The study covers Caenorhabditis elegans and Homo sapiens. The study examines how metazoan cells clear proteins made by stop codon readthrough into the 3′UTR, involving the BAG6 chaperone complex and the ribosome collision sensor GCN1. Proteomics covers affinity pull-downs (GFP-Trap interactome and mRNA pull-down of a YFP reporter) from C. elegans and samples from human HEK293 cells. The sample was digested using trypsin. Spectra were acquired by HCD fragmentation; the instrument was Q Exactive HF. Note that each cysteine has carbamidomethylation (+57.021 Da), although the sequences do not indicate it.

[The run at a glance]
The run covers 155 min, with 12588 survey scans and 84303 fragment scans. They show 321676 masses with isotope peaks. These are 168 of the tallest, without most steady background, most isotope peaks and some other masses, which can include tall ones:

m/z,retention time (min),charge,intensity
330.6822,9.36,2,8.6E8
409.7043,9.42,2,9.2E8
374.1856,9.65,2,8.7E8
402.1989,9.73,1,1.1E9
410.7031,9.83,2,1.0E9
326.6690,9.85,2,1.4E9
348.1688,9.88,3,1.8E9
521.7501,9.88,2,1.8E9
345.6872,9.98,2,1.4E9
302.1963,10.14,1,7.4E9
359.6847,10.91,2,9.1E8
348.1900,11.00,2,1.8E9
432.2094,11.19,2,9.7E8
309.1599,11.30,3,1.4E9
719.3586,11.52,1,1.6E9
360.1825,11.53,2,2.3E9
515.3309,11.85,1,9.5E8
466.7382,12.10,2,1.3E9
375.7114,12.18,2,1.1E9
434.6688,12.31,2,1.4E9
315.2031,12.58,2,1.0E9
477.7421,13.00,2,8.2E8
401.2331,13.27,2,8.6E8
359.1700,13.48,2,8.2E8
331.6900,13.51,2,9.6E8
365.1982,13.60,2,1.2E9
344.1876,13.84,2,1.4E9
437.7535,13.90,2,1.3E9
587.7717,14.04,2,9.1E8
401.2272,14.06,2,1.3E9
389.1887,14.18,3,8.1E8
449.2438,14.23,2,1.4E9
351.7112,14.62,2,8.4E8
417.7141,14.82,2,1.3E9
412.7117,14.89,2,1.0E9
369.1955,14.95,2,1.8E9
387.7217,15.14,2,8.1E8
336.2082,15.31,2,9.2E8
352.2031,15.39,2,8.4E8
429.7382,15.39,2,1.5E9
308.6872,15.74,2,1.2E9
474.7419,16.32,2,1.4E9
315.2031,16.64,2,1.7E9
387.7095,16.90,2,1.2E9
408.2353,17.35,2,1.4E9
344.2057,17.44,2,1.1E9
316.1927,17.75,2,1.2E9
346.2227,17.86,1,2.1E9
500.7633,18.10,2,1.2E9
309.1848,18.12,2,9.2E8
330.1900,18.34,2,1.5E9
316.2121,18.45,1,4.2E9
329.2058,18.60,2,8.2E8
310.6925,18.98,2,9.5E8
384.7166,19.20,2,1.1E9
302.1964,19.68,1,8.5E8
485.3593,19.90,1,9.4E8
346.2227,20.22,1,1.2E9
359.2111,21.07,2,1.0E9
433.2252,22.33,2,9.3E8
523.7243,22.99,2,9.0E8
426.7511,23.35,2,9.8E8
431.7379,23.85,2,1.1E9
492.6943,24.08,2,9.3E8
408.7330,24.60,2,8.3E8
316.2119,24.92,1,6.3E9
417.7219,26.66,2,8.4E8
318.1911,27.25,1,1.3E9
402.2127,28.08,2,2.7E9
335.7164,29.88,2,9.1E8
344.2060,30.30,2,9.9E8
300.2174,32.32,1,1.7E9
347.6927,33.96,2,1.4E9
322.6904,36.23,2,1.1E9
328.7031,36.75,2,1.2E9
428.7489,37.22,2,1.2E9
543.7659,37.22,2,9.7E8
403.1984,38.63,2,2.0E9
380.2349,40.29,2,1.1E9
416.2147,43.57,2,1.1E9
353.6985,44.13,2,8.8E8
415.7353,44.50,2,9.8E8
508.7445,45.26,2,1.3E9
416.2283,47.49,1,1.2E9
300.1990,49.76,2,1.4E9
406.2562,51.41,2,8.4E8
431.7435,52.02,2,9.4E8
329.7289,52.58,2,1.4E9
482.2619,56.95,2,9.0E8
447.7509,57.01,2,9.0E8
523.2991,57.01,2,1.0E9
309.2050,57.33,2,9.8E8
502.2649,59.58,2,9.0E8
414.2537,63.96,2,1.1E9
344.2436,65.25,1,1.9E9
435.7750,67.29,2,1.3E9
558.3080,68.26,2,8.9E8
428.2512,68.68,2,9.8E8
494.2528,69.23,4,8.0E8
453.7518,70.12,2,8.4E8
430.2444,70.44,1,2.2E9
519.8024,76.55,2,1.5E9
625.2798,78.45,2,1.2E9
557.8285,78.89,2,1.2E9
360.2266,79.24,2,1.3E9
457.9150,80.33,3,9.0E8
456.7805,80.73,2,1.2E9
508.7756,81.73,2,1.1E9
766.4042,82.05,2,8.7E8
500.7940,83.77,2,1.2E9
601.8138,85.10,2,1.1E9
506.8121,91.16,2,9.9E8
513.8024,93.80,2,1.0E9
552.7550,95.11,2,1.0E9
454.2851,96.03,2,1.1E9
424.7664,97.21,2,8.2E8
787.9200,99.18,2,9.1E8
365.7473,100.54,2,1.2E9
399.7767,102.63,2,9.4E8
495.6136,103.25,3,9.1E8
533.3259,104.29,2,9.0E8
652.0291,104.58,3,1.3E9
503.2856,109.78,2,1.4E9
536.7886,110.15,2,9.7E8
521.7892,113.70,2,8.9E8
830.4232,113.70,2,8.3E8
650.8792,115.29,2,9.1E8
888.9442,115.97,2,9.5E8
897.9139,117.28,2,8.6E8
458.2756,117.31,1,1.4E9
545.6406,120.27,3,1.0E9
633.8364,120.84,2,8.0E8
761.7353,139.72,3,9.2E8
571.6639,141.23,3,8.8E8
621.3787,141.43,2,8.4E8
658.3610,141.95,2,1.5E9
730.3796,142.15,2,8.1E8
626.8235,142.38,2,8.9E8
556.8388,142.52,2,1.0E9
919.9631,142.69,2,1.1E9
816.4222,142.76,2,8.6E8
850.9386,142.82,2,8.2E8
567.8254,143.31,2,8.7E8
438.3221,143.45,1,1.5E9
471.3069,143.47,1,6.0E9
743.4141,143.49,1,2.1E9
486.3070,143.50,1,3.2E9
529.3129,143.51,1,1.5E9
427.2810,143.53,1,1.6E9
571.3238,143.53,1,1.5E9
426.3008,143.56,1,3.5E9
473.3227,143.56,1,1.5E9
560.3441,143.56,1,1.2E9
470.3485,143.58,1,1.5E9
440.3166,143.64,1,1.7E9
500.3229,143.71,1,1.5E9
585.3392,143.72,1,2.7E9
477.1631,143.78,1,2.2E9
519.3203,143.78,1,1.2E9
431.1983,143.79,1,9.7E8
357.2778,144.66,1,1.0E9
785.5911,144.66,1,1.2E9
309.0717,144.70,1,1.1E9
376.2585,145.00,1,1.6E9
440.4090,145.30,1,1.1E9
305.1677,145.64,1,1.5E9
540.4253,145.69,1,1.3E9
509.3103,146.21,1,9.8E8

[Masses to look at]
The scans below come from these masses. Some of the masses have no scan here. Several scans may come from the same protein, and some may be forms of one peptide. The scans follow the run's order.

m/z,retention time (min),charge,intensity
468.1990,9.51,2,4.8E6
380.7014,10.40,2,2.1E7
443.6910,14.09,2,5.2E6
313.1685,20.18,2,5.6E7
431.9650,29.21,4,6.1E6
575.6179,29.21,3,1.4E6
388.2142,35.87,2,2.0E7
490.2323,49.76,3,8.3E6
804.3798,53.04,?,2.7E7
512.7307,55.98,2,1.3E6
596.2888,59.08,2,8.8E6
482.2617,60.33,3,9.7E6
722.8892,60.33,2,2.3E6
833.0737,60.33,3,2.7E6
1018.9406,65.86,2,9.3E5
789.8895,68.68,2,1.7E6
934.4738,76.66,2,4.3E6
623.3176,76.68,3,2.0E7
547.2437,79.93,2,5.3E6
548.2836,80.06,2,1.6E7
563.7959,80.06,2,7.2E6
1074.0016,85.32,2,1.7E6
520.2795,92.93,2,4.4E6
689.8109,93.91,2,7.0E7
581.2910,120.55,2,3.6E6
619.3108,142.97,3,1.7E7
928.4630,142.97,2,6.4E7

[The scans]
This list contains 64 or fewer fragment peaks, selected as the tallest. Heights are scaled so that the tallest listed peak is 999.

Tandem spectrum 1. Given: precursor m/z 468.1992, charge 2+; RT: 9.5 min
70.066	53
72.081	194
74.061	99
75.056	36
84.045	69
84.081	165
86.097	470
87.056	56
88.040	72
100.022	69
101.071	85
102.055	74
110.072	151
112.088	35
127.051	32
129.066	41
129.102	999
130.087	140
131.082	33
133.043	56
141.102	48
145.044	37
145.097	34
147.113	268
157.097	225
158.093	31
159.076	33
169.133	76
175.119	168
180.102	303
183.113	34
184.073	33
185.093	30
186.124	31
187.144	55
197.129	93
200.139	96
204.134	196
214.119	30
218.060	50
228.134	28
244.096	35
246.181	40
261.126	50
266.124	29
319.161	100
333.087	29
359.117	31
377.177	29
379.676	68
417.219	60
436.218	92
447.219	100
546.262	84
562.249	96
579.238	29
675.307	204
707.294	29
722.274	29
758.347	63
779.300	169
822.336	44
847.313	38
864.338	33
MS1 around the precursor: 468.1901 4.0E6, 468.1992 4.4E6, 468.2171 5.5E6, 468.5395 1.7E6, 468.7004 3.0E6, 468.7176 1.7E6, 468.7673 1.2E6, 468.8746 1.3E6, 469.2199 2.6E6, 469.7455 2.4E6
Fragment assignments:
147.113	y1 +K
204.134	y2 +G
319.161	y3 +D
447.219	y5 +GA
562.249	y6 +D
722.274	y7 +C
779.300	y8 +G
157.097	b2 +GV
214.119	b3 +G
130.087	y1-NH3
129.102	a2
186.124	a3
101.071	GA-CO internal
129.066	GA internal
218.060	GC internal
333.087	GCD internal
359.117	DGAD internal
72.081	Imm-V
84.081	Imm-K-NH3
88.040	Imm-D
133.043	Imm-C(cam)
Candidate: GVGCDGADGK
Assignment confidence: 99%
Protein: Cell death abnormality protein 1 (ced-1, Q9XWD6)

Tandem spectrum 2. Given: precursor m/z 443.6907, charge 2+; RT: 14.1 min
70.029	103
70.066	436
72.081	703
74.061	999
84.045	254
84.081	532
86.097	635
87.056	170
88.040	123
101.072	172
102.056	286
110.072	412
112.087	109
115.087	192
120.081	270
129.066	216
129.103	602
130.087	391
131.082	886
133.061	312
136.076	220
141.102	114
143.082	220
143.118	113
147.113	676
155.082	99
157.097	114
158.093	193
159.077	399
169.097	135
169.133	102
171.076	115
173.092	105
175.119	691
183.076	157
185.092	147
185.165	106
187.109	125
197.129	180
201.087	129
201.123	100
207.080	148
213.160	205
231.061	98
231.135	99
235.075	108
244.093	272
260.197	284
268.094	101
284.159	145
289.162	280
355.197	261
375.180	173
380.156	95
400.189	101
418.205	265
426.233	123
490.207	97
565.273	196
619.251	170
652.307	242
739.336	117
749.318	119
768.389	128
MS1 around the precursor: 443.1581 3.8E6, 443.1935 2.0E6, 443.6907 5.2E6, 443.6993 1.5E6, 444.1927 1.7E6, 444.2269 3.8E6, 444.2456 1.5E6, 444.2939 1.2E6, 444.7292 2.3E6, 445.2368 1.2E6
Fragment assignments:
175.119	y1 +R
289.162	y2 +N
418.205	y3 +E
565.273	y4 +F
652.307	y5 +S
739.336	y6 +S
235.075	b2 +M(+15.99)S
158.093	y1-NH3
171.076	b2-CH4SO
207.080	a2
84.045	Imm-E-H2O
87.056	Imm-N
102.056	Imm-E
112.087	Imm-R-NH3
120.081	Imm-F
Candidate: M(+15.99)SSFENR
Assignment confidence: 99%
Protein: MYG1 protein C27H6.8 (C27H6.8, O17606)

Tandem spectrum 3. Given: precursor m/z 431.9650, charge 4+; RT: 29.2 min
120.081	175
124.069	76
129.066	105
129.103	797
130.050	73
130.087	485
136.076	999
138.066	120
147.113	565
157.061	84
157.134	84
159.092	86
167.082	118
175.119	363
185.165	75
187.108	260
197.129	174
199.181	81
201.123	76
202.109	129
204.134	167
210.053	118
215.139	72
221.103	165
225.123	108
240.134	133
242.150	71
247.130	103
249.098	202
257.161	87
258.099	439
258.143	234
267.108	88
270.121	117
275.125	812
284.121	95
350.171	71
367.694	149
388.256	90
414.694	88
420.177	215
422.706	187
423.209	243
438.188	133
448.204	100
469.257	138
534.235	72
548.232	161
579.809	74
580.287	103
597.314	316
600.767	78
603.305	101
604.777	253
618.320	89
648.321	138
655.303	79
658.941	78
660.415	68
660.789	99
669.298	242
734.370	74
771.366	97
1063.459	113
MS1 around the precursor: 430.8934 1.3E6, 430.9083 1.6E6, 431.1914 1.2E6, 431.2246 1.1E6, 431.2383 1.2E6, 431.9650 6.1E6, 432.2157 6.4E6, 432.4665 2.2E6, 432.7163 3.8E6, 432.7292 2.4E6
Fragment assignments:
147.113	y1 +K
388.256	y3 +LQ
579.809	y9^2
275.125	b2 +HH
138.066	b2^2
438.188	b3 +Y
284.121	b4^2 +E
548.232	b8^2
604.777	b9^2 +I
669.298	b10^2 +E
129.103	y1-H2O
130.087	y1-NH3
257.161	y2-H2O
258.143	y2-NH3
420.177	b3-H2O
660.789	b10-NH3^2
247.130	a2
242.150	LQ internal
136.076	Imm-Y
Candidate: HHYEQDREIELQK
Assignment confidence: 99%
Protein: Protein let-418 (let-418, G5EBZ4)

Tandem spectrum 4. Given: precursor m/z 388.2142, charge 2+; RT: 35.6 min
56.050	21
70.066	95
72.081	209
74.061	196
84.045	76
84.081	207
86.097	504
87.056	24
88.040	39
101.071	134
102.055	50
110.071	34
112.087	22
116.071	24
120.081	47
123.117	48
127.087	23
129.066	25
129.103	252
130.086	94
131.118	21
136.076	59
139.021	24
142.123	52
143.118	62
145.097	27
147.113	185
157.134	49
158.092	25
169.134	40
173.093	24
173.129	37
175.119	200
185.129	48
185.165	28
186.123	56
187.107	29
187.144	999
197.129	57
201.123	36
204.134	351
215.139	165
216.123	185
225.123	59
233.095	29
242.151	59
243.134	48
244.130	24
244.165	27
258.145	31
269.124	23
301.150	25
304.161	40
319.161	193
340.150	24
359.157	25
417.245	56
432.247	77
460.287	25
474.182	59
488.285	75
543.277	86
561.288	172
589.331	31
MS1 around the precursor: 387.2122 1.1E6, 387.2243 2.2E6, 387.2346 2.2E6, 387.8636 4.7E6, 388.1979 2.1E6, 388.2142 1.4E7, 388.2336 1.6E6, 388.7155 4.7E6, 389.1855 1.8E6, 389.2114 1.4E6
Fragment assignments:
147.113	y1 +K
204.134	y2 +G
319.161	y3 +D
432.247	y4 +L
561.288	y5 +E
215.139	b2 +TI
129.103	y1-H2O
130.086	y1-NH3
186.123	y2-H2O
187.107	y2-NH3
301.150	y3-H2O
543.277	y5-H2O
197.129	b2-H2O
74.061	a1
187.144	a2
225.123	IE-H2O internal
243.134	IE internal
84.045	Imm-E-H2O
84.081	Imm-K-NH3
86.097	Imm-L/I
88.040	Imm-D
102.055	Imm-E
Candidate: TIELDGK
Assignment confidence: 99%
Protein: RAB family (rab-1, Q9UAQ6) (or a close relative)

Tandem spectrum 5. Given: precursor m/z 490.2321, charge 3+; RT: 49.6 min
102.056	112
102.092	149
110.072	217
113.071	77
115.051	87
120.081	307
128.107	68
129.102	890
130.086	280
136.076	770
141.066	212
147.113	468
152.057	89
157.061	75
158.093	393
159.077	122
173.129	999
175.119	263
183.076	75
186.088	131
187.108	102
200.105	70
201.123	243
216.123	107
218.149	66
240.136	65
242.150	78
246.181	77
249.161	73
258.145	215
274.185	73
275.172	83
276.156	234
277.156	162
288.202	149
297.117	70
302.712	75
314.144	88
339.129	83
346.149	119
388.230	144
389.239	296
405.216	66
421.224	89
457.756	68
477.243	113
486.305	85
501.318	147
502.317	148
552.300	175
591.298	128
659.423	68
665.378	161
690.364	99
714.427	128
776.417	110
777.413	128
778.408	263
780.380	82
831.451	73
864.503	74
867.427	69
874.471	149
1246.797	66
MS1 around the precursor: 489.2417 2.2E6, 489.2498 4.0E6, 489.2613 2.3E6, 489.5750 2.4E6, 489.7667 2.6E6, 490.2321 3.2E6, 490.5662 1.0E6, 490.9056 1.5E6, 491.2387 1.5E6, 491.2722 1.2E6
Fragment assignments: none made
Candidate: no peptide assigned

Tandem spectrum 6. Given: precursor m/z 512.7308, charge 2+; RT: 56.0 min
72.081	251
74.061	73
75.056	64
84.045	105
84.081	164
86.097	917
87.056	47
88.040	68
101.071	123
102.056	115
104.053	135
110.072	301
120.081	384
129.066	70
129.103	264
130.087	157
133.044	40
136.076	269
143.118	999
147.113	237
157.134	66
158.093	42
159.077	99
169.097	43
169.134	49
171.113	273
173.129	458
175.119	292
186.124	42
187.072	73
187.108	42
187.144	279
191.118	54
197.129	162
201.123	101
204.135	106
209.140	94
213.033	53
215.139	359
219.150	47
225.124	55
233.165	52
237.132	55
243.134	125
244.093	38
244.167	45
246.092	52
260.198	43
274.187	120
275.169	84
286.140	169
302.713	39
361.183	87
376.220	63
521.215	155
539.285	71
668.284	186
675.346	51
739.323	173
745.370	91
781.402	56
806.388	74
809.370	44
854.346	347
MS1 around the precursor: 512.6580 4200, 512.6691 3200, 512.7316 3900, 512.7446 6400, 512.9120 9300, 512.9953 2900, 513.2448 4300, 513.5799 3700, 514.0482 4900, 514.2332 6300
Fragment assignments:
175.119	y1 +R
361.183	y3 +GE
521.215	y4 +C
668.284	y5 +F
739.323	y6 +A
854.346	y7 +D
171.113	b2 +GI
286.140	b3 +D
158.093	y1-NH3
143.118	a2
159.077	DA-CO internal
187.072	DA internal
84.045	Imm-E-H2O
86.097	Imm-L/I
88.040	Imm-D
102.056	Imm-E
120.081	Imm-F
133.044	Imm-C(cam)
Candidate: GIDAFCGER
Assignment confidence: 99%
Protein: Multidrug resistance-associated protein 1 (mrp-4, G5EFP3)

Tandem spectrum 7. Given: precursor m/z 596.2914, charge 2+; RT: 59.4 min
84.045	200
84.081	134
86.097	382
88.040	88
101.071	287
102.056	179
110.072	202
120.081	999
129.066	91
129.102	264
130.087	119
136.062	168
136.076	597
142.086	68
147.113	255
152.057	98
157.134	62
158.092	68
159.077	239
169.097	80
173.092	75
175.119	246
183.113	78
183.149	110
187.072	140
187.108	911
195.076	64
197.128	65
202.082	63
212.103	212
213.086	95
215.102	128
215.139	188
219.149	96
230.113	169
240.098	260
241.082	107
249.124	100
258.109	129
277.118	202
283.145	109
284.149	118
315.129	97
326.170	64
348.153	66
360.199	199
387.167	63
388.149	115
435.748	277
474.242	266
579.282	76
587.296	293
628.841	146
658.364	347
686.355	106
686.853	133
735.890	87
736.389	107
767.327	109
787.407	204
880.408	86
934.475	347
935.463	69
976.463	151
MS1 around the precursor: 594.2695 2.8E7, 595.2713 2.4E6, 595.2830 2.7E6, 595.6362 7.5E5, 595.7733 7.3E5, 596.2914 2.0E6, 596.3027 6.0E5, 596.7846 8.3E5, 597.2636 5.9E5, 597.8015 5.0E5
Fragment assignments:
175.119	y1 +R
360.199	y4 +GAG
474.242	y5 +N
658.364	y7 +AL
787.407	y8 +E
934.475	y9 +F
258.109	b2 +QE
158.092	y1-NH3
240.098	b2-H2O
241.082	b2-NH3
387.167	b3-H2O
388.149	b3-NH3
101.071	a1
230.113	a2
348.153	FEA internal
84.045	Imm-E-H2O
86.097	Imm-L/I
102.056	Imm-E
120.081	Imm-F
Candidate: QEFEALNGAGR
Assignment confidence: 99%
Protein: Cell death abnormality protein 1 (ced-1, Q9XWD6)

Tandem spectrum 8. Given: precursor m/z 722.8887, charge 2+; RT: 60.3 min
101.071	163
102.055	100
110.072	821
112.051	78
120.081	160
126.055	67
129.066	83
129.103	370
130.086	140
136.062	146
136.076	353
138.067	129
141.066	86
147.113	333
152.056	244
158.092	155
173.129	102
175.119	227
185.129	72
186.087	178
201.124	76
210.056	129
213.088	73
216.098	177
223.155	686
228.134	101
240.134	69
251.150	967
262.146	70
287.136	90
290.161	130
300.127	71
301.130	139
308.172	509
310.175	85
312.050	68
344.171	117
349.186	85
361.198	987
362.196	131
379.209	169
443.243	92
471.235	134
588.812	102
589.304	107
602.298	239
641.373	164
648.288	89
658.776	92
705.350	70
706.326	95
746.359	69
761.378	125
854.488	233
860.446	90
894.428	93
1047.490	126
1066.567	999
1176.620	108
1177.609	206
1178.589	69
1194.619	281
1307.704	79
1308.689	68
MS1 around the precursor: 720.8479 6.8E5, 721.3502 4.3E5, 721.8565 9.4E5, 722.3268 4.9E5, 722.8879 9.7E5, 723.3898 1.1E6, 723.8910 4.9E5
Fragment assignments:
175.119	y1 +R
641.373	y6
854.488	y8 +NV
1066.567	y10 +PD
1194.619	y11 +Q
1307.704	y12 +L
251.150	b2 +HL
379.209	b3 +Q
158.092	y1-NH3
1176.620	y11-H2O
588.812	y11-H2O^2
589.304	y11-NH3^2
361.198	b3-H2O
223.155	a2
185.129	LA internal
213.088	PD internal
101.071	Imm-Q
110.072	Imm-H
Candidate: HLQPDNVGPLAQR
Assignment confidence: 99%
Protein: Protein let-418 (let-418, G5EBZ4)

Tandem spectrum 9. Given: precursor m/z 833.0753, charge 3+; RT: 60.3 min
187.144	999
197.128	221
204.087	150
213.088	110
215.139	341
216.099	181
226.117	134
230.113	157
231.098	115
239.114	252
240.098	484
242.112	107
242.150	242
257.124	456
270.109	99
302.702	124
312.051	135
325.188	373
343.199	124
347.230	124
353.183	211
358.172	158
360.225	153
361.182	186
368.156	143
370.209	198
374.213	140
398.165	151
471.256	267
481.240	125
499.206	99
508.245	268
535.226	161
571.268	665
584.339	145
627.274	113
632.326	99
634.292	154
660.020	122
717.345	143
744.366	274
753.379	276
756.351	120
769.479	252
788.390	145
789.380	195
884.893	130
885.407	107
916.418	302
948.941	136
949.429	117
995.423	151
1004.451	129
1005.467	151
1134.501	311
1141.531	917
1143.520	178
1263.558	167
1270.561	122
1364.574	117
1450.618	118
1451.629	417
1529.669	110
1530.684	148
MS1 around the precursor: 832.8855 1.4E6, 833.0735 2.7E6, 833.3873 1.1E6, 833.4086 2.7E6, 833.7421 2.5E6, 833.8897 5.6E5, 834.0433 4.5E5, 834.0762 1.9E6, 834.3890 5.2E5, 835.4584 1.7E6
Fragment assignments: none made
Candidate: unassigned

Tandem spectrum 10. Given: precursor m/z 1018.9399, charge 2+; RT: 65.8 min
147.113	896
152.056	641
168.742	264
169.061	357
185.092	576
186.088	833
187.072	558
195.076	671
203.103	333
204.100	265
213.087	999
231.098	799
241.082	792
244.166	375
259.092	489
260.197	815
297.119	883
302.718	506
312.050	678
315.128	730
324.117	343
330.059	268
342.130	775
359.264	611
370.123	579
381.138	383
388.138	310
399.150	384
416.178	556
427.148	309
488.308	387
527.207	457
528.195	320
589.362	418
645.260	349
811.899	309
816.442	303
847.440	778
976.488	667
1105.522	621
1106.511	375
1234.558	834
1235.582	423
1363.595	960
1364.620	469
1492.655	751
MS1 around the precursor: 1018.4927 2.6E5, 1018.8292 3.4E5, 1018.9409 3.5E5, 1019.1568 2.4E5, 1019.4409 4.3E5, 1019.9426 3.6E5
Fragment assignments:
147.113	y1 +K
260.197	y2 +I
359.264	y3 +V
488.308	y4 +E
589.362	y5 +T
847.440	y7 +EE
976.488	y8 +E
1105.522	y9 +E
1234.558	y10 +E
1363.595	y11 +E
1492.655	y12 +E
231.098	b2 +ET
213.087	b2-H2O
342.130	b3-H2O
399.150	b4-H2O
527.207	b5-H2O
528.195	b5-NH3
203.103	a2
169.061	EG-H2O internal
186.088	GQ internal
187.072	EG internal
241.082	EE-H2O internal
259.092	EE internal
297.119	EGQ-H2O internal
315.128	EGQ internal
370.123	EEE-H2O internal
388.138	EEE internal
416.178	TEGQ internal
Candidate: ETEGQEEEEEEETEVIK
Assignment confidence: 99%
Protein: Protein let-418 (let-418, G5EBZ4)

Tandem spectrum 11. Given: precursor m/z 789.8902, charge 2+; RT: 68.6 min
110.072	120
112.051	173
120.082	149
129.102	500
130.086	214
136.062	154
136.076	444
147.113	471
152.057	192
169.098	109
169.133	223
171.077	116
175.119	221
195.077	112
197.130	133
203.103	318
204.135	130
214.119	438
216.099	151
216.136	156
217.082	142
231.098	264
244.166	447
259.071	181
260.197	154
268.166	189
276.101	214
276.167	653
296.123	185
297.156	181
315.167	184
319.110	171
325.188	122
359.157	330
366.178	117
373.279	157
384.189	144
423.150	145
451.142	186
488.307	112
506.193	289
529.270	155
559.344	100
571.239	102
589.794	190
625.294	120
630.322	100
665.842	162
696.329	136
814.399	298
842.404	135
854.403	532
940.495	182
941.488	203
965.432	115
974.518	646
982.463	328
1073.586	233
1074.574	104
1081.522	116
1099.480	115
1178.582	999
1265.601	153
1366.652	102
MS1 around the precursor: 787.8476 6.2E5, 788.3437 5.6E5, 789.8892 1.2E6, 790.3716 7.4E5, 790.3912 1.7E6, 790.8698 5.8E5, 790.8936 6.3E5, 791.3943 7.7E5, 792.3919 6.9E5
Fragment assignments:
147.113	y1 +K
260.197	y2 +I
373.279	y3 +L
488.307	y4 +D
559.344	y5 +A
974.518	y9
1073.586	y10 +V
231.098	b2 +TE
359.157	b3 +Q
506.193	b4 +M(+15.99)
129.102	y1-H2O
130.086	y1-NH3
665.842	y12-H2O^2
203.103	a2
Candidate: TEQM(+15.99)VGTEQADLIK
Assignment confidence: 99%
Protein: Piwi-like protein (sago-1, A0A0T7CIX3)

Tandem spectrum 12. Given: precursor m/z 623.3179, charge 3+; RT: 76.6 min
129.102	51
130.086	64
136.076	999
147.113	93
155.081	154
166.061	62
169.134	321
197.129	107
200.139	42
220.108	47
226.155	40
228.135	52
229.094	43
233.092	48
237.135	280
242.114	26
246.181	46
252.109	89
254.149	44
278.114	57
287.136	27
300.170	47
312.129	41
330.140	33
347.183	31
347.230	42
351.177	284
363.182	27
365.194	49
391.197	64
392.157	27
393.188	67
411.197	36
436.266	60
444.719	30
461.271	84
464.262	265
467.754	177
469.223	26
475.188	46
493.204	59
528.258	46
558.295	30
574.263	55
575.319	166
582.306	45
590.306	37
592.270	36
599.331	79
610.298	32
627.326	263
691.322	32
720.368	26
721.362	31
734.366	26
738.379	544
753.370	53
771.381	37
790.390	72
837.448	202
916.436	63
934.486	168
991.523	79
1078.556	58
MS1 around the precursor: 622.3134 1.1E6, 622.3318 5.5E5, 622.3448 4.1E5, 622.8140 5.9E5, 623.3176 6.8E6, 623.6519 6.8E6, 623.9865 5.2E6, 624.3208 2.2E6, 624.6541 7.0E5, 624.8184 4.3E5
Fragment assignments:
147.113	y1 +K
246.181	y2 +V
347.230	y3 +T
461.271	y4 +N
575.319	y5 +N
738.379	y6 +Y
837.448	y7 +V
467.754	y8^2 +P
991.523	y9 +G
1078.556	y10 +S
237.135	b2 +VH
351.177	b3 +N
464.262	b4 +L
627.326	b5 +Y
790.390	b6 +Y
129.102	y1-H2O
130.086	y1-NH3
558.295	y5-NH3
720.368	y6-H2O
610.298	b5-NH3
916.436	b8-H2O
436.266	a4
599.331	a5
155.081	GP internal
169.134	PV-CO internal
197.129	PV internal
200.139	NL-CO internal
228.135	NL internal
229.094	NN internal
242.114	SGP internal
252.109	HN internal
254.149	GPV internal
278.114	YN internal
312.129	NNT-H2O internal
330.140	NNT internal
365.194	HNL internal
391.197	NLY internal
392.157	YNN internal
493.204	YNNT internal
528.258	HNLY internal
136.076	Imm-Y
Candidate: VHNLYYSGPVYNNTVK
Assignment confidence: 99%
Protein: Putative ATP synthase subunit f, mitochondrial (R53.4, Q22021)

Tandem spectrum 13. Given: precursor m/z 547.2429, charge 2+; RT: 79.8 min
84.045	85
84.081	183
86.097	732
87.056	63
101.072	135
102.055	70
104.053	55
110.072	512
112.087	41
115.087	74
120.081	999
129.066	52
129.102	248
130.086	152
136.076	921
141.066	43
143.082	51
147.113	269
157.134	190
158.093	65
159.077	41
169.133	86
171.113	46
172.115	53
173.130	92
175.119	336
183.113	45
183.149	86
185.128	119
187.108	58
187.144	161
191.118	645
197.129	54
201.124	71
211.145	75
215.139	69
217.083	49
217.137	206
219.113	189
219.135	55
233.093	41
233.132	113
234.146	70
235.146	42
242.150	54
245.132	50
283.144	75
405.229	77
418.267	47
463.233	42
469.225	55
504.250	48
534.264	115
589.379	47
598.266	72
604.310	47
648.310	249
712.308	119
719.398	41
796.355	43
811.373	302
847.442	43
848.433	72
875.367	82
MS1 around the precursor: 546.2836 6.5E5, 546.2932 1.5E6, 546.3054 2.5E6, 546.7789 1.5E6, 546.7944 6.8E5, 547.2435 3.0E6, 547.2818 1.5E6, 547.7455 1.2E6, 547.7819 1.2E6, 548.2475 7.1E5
Fragment assignments:
175.119	y1 +R
469.225	y3 +FM(+15.99)
598.266	y4 +E
712.308	y5 +N
875.367	y6 +Y
219.113	b2 +AF
158.093	y1-NH3
534.264	y4-CH4SO
648.310	y5-CH4SO
811.373	y6-CH4SO
191.118	a2
84.045	Imm-E-H2O
87.056	Imm-N
102.055	Imm-E
104.053	Imm-M
112.087	Imm-R-NH3
120.081	Imm-F
136.076	Imm-Y
Candidate: AFYNEFM(+15.99)R
Assignment confidence: 75%
Not ruled out: anything else (25%)
Protein: Putative ATP synthase subunit f, mitochondrial (R53.4, Q22021), if the peptide is right

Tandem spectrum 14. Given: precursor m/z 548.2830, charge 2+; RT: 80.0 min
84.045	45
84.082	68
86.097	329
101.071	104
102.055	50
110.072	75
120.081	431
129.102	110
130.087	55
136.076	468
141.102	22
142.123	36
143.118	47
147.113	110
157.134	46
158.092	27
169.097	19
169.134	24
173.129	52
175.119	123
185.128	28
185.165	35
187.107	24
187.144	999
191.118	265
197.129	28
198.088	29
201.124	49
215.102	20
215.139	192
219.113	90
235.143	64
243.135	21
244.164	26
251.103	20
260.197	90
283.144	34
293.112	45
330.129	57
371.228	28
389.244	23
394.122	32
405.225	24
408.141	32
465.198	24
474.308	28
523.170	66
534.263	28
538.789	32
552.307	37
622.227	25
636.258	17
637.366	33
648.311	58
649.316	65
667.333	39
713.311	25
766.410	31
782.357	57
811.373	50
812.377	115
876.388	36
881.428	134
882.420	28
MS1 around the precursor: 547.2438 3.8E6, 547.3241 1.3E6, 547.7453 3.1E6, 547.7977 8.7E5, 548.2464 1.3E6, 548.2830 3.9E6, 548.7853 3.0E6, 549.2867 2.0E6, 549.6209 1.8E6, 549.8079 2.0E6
Fragment assignments:
147.113	y1 +K
260.197	y2 +L
389.244	y3 +E
552.307	y4 +Y
667.333	y5 +D
782.357	y6 +D
881.428	y7 +V
215.139	b2 +TI
129.102	y1-H2O
130.087	y1-NH3
371.228	y3-H2O
649.316	y5-H2O
197.129	b2-H2O
187.144	a2
187.107	VD-CO internal
215.102	VD internal
243.135	EL internal
293.112	YE internal
330.129	VDD internal
408.141	DYE internal
523.170	DDYE internal
84.045	Imm-E-H2O
84.082	Imm-K-NH3
86.097	Imm-L/I
102.055	Imm-E
136.076	Imm-Y
Candidate: TIVDDYELK
Assignment confidence: 99%
Protein: Cell death abnormality protein 1 (ced-1, Q9XWD6)

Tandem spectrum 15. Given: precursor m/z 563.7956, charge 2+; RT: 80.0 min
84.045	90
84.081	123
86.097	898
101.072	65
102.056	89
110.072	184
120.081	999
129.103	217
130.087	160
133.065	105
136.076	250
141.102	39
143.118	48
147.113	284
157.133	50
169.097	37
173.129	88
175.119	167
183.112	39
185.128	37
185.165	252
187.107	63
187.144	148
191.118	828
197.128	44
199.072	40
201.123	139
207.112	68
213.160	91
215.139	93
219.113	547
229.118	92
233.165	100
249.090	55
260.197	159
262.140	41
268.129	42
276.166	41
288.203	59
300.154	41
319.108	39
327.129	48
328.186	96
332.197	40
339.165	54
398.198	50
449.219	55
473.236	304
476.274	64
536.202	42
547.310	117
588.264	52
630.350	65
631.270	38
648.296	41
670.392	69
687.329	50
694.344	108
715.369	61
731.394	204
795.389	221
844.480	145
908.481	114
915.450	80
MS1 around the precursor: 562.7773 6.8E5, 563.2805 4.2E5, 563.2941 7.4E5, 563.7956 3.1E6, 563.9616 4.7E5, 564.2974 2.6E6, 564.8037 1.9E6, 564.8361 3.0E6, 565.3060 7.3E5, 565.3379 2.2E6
Fragment assignments:
147.113	y1 +K
260.197	y2 +I
476.274	y4 +SE
547.310	y5 +A
694.344	y6 +M(+15.99)
795.389	y7 +T
398.198	y7^2
908.481	y8 +L
219.113	b2 +AF
332.197	b3 +L
129.103	y1-H2O
130.087	y1-NH3
630.350	y6-CH4SO
339.165	y6-NH3^2
731.394	y7-CH4SO
844.480	y8-CH4SO
191.118	a2
187.144	LT-CO internal
197.128	LT-H2O internal
215.139	LT internal
249.090	TM(+15.99) internal
84.045	Imm-E-H2O
84.081	Imm-K-NH3
86.097	Imm-L/I
102.056	Imm-E
120.081	Imm-F
Candidate: AFLTM(+15.99)ASEIK
Assignment confidence: 99%
Protein: RAB family (rab-1, Q9UAQ6)

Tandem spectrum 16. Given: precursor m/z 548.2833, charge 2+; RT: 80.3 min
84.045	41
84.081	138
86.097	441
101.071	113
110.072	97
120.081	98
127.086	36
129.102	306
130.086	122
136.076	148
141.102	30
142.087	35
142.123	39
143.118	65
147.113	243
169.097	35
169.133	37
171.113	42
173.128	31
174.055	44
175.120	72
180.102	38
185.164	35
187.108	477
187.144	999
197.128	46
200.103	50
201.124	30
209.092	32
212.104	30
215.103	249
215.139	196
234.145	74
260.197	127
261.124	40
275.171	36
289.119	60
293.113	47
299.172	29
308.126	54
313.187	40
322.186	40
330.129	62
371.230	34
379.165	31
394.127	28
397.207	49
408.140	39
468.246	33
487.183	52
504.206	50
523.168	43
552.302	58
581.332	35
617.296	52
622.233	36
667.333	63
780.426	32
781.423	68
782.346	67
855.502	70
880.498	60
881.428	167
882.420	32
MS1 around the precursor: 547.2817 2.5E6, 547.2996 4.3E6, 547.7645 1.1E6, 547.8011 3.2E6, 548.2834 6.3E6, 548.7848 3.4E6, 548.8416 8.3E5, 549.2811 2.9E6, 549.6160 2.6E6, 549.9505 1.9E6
Same precursor as scan 14 and at about the same time. Recurring here: scan 14's b2, y1, y2, y4, y5, y6 and y7.
Fragment assignments:
147.113	y1 +K
260.197	y2 +L
552.302	y4 +YE
667.333	y5 +D
782.346	y6 +D
881.428	y7 +V
215.139	b2 +TI
129.102	y1-H2O
130.086	y1-NH3
371.230	y3-H2O
197.128	b2-H2O
187.144	a2
293.113	YE internal
330.129	VDD internal
394.127	DDY internal
408.140	DYE internal
523.168	DDYE internal
84.045	Imm-E-H2O
84.081	Imm-K-NH3
86.097	Imm-L/I
136.076	Imm-Y
Candidate: TIVDDYELK
Assignment confidence: 99%
Protein: Cell death abnormality protein 1 (ced-1, Q9XWD6)
Probable second peptide in the scan: DVVAQLAYSK [z=2] - b2 215.103, y2 234.145, y3 397.207, y4 468.246, y5 581.332, y7 780.426

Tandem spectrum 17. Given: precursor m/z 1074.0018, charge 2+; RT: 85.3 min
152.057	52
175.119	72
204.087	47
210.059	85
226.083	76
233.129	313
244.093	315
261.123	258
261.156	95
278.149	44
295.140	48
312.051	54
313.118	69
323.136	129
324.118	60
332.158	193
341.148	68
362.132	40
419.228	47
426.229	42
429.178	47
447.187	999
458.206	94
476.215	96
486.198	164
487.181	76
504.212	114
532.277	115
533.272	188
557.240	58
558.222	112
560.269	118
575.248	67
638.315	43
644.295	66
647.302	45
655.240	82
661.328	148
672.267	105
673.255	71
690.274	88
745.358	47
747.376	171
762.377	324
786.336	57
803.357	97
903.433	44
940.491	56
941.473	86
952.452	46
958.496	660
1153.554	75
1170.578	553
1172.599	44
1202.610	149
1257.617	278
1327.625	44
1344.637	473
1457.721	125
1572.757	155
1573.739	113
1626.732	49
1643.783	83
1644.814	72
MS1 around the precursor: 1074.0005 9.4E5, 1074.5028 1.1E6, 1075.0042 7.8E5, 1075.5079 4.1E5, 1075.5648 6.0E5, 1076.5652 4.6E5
Fragment assignments:
261.156	y2 +NK
419.228	y4 +SA
533.272	y5 +N
661.328	y6 +Q
762.377	y7 +T
958.496	y9 +PV
1170.578	y11 +PD
1257.617	y12 +S
1344.637	y13 +S
1457.721	y14 +I
1572.757	y15 +D
1643.783	y16 +A
952.452	y18^2 +PY
244.093	b2 +EN
341.148	b3 +P
504.212	b4 +Y
575.248	b5 +A
690.274	b6 +D
803.357	b7 +I
644.295	y6-NH3
745.358	y7-NH3
940.491	y9-H2O
941.473	y9-NH3
1153.554	y11-NH3
1327.625	y13-NH3
226.083	b2-H2O
323.136	b3-H2O
324.118	b3-NH3
486.198	b4-H2O
487.181	b4-NH3
557.240	b5-H2O
558.222	b5-NH3
672.267	b6-H2O
673.255	b6-NH3
786.336	b7-NH3
476.215	a4
233.129	PY-CO internal
261.123	PY internal
447.187	PYAD internal
560.269	PYADI internal
638.315	PDPVTQ internal
647.302	PYADIS internal
Candidate: ENPYADISSPDPVTQNSANK
Assignment confidence: 99%
Protein: Cell death abnormality protein 1 (ced-1, Q9XWD6)

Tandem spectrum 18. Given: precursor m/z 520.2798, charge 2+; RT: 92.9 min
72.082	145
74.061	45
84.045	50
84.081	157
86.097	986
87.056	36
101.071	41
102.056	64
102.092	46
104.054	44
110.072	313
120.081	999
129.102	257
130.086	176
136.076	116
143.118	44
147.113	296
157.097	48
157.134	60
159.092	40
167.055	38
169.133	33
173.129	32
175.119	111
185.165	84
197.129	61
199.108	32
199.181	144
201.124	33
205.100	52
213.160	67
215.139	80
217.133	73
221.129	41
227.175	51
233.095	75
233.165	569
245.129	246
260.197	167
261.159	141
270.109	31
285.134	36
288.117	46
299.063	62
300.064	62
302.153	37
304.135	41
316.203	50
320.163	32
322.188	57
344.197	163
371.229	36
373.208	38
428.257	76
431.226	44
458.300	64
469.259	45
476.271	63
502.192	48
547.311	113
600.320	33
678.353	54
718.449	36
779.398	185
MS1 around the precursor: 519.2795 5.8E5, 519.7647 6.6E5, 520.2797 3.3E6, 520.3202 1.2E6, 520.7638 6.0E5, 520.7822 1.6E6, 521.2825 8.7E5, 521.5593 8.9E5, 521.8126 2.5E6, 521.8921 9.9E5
Against scan 15, this peptide measures about 87.03 Da lighter. The peaks in common include that scan's y1, y2, y4 and y5.
Fragment assignments:
147.113	y1 +K
260.197	y2 +I
476.271	y4 +SE
547.311	y5 +A
678.353	y6 +M
779.398	y7 +T
261.159	b2 +FL
129.102	y1-H2O
130.086	y1-NH3
371.229	y3-H2O
344.197	b3-H2O
233.165	a2
197.129	LT-H2O internal
205.100	TM-CO internal
215.139	LT internal
233.095	TM internal
270.109	ASE-H2O internal
288.117	ASE internal
304.135	TMA internal
74.061	Imm-T
84.045	Imm-E-H2O
84.081	Imm-K-NH3
86.097	Imm-L/I
102.056	Imm-E
104.054	Imm-M
120.081	Imm-F
Candidate: FLTMASEIK
Assignment confidence: 99%
Protein: RAB family (rab-1, Q9UAQ6)

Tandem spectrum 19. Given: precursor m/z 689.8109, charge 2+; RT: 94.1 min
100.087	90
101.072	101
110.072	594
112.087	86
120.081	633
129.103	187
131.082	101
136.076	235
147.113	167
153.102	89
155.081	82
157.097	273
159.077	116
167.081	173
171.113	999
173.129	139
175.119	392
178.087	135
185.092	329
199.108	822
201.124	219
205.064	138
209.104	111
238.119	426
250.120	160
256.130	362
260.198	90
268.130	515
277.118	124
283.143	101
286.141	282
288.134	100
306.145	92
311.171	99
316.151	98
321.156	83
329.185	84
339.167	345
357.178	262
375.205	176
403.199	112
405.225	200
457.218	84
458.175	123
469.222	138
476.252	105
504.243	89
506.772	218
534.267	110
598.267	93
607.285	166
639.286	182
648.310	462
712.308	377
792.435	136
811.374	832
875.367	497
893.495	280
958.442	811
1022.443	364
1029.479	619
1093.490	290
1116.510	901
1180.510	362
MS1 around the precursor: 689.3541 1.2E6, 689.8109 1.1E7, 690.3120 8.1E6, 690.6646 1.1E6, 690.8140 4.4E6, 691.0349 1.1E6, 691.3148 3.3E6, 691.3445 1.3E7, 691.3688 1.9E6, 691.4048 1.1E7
Fragment assignments:
175.119	y1 +R
469.222	y3 +FM(+15.99)
598.267	y4 +E
712.308	y5 +N
875.367	y6 +Y
1022.443	y7 +F
1093.490	y8 +A
1180.510	y9 +S
639.286	y10^2 +P
199.108	b2 +TP
286.141	b3 +S
357.178	b4 +A
504.243	b5 +F
405.225	y3-CH4SO
534.267	y4-CH4SO
648.310	y5-CH4SO
811.374	y6-CH4SO
958.442	y7-CH4SO
1029.479	y8-CH4SO
1116.510	y9-CH4SO
607.285	y10-CH4SO^2
268.130	b3-H2O
339.167	b4-H2O
171.113	a2
329.185	a4
476.252	a5
131.082	SA-CO internal
157.097	PS-CO internal
159.077	SA internal
167.081	PS-H2O internal
185.092	PS internal
238.119	PSA-H2O internal
256.130	PSA internal
277.118	EF internal
288.134	SAF-H2O internal
306.145	SAF internal
403.199	PSAF internal
112.087	Imm-R-NH3
120.081	Imm-F
136.076	Imm-Y
Candidate: TPSAFYNEFM(+15.99)R
Assignment confidence: 99%
Protein: Putative ATP synthase subunit f, mitochondrial (R53.4, Q22021)

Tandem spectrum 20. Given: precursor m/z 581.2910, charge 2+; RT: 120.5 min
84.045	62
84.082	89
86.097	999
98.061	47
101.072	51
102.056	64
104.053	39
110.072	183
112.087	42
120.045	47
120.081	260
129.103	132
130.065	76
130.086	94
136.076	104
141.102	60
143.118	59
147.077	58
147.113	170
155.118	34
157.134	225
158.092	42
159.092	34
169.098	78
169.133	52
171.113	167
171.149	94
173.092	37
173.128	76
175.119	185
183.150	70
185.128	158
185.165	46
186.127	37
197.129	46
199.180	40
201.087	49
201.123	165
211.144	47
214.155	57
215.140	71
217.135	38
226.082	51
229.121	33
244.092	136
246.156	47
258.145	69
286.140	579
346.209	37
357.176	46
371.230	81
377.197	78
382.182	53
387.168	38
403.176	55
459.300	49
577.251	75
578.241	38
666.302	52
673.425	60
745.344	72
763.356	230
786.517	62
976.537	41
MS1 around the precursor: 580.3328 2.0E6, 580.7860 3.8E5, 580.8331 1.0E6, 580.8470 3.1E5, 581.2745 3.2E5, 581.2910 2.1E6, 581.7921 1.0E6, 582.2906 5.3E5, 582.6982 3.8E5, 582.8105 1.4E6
Fragment assignments:
175.119	y1 +R
246.156	y2 +A
377.197	y3 +M
666.302	y5 +AW(+31.99)
763.356	y6 +P
382.182	y6^2
171.113	b2 +LG
286.140	b3 +D
158.092	y1-NH3
577.251	y4-H2O
578.241	y4-NH3
143.118	a2
258.145	a3
141.102	PA-CO internal
169.098	PA internal
183.150	LP-CO internal
201.123	DL-CO internal
211.144	LP internal
229.121	DL internal
387.168	PAW(+31.99) internal
86.097	Imm-L/I
104.053	Imm-M
112.087	Imm-R-NH3
159.092	Imm-W
Candidate: LGDLPAW(+31.99)MAR
Assignment confidence: 85%
Not ruled out: anything else (15%)
Protein: Putative ATP synthase subunit f, mitochondrial (R53.4, Q22021)

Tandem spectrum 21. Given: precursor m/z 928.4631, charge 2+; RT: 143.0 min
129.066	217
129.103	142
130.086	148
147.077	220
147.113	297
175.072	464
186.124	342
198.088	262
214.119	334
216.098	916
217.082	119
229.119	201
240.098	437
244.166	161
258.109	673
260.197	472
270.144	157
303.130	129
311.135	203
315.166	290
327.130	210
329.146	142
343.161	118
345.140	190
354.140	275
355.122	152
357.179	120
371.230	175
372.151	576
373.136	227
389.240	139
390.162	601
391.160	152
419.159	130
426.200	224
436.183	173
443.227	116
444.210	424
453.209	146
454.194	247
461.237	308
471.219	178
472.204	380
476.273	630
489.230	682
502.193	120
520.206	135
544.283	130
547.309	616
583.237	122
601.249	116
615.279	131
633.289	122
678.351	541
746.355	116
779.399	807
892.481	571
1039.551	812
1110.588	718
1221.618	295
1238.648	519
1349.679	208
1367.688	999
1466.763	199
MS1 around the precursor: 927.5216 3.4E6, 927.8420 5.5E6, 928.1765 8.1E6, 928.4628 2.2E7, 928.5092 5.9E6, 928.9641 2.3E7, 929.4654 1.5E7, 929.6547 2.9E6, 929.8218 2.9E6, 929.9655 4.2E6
Against scan 18, this peptide measures about 816.37 Da heavier. Recurring here: scan 18's y1, y2, y4, y5, y6 and y7.
Fragment assignments:
147.113	y1 +K
260.197	y2 +I
389.240	y3 +E
476.273	y4 +S
547.309	y5 +A
678.351	y6 +M
779.399	y7 +T
892.481	y8 +L
1039.551	y9 +F
1110.588	y10 +A
1238.648	y11 +Q
1367.688	y12 +E
1466.763	y13 +V
175.072	b2 +SS
390.162	b4 +TN
489.230	b5 +V
129.103	y1-H2O
130.086	y1-NH3
371.230	y3-H2O
1221.618	y11-NH3
1349.679	y12-H2O
258.109	b3-H2O
372.151	b4-H2O
373.136	b4-NH3
471.219	b5-H2O
472.204	b5-NH3
601.249	b6-NH3
147.077	a2
461.237	a5
186.124	NV-CO internal
198.088	TN-H2O internal
214.119	NV internal
216.098	TN internal
217.082	SE internal
229.119	VE internal
303.130	STN internal
311.135	EQA-H2O internal
315.166	TNV internal
329.146	EQA internal
343.161	NVE internal
357.179	VEQ internal
419.159	MASE internal
444.210	TNVE internal
Candidate: SSTNVEQAFLTMASEIK
Assignment confidence: 99%
Protein: RAB family (rab-1, Q9UAQ6)

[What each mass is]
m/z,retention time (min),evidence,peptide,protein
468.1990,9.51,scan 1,GVGCDGADGK,ced-1
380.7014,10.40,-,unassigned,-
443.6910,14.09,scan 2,M(+15.99)SSFENR,C27H6.8
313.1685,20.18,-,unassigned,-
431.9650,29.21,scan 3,HHYEQDREIELQK,let-418
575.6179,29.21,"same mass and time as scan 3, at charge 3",HHYEQDREIELQK,let-418
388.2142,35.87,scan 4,TIELDGK,rab-1 (or a close relative)
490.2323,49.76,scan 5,unassigned,-
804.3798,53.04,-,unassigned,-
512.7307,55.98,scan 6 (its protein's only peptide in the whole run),GIDAFCGER,mrp-4 (rests on one peptide)
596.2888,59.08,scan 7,QEFEALNGAGR,ced-1
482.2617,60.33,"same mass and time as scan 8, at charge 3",HLQPDNVGPLAQR,let-418
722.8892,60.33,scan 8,HLQPDNVGPLAQR,let-418
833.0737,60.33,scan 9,unassigned,-
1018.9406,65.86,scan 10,ETEGQEEEEEEETEVIK,let-418
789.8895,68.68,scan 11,TEQM(+15.99)VGTEQADLIK,sago-1
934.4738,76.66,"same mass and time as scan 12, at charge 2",VHNLYYSGPVYNNTVK,R53.4
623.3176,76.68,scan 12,VHNLYYSGPVYNNTVK,R53.4
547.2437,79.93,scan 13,AFYNEFM(+15.99)R (uncertain),"R53.4, if the peptide is right"
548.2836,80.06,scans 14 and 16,TIVDDYELK,ced-1
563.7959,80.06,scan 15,AFLTM(+15.99)ASEIK,rab-1
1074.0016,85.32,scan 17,ENPYADISSPDPVTQNSANK,ced-1
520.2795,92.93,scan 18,FLTMASEIK,rab-1
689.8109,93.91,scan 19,TPSAFYNEFM(+15.99)R,R53.4
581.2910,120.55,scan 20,LGDLPAW(+31.99)MAR,R53.4
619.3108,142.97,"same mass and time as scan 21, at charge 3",SSTNVEQAFLTMASEIK,rab-1
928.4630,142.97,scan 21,SSTNVEQAFLTMASEIK,rab-1

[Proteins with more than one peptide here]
- Scans 1, 7, 14, 16 and 17: 4 peptides of Cell death abnormality protein 1 (ced-1, Q9XWD6). These scans cover residues 49-57, 480-489, 895-905 and 1083-1102 of its 1111 residues.
- Scans 3, 8 and 10: 3 peptides of Protein let-418 (let-418, G5EBZ4). These scans cover residues 1174-1190, 1207-1219 and 1611-1623 of its 1829 residues.
- Scans 4, 15, 18 and 21: 4 peptides of RAB family (rab-1, Q9UAQ6). These scans cover residues 52-58 and 157-173 of its 205 residues. 1 of the peptides could also come from a close relative.
- Scans 12, 19 and 20: 3 peptides of Putative ATP synthase subunit f, mitochondrial (R53.4, Q22021). These scans cover residues 79-88, 92-102 and 107-122 of its 153 residues. Scan 13 may belong here too.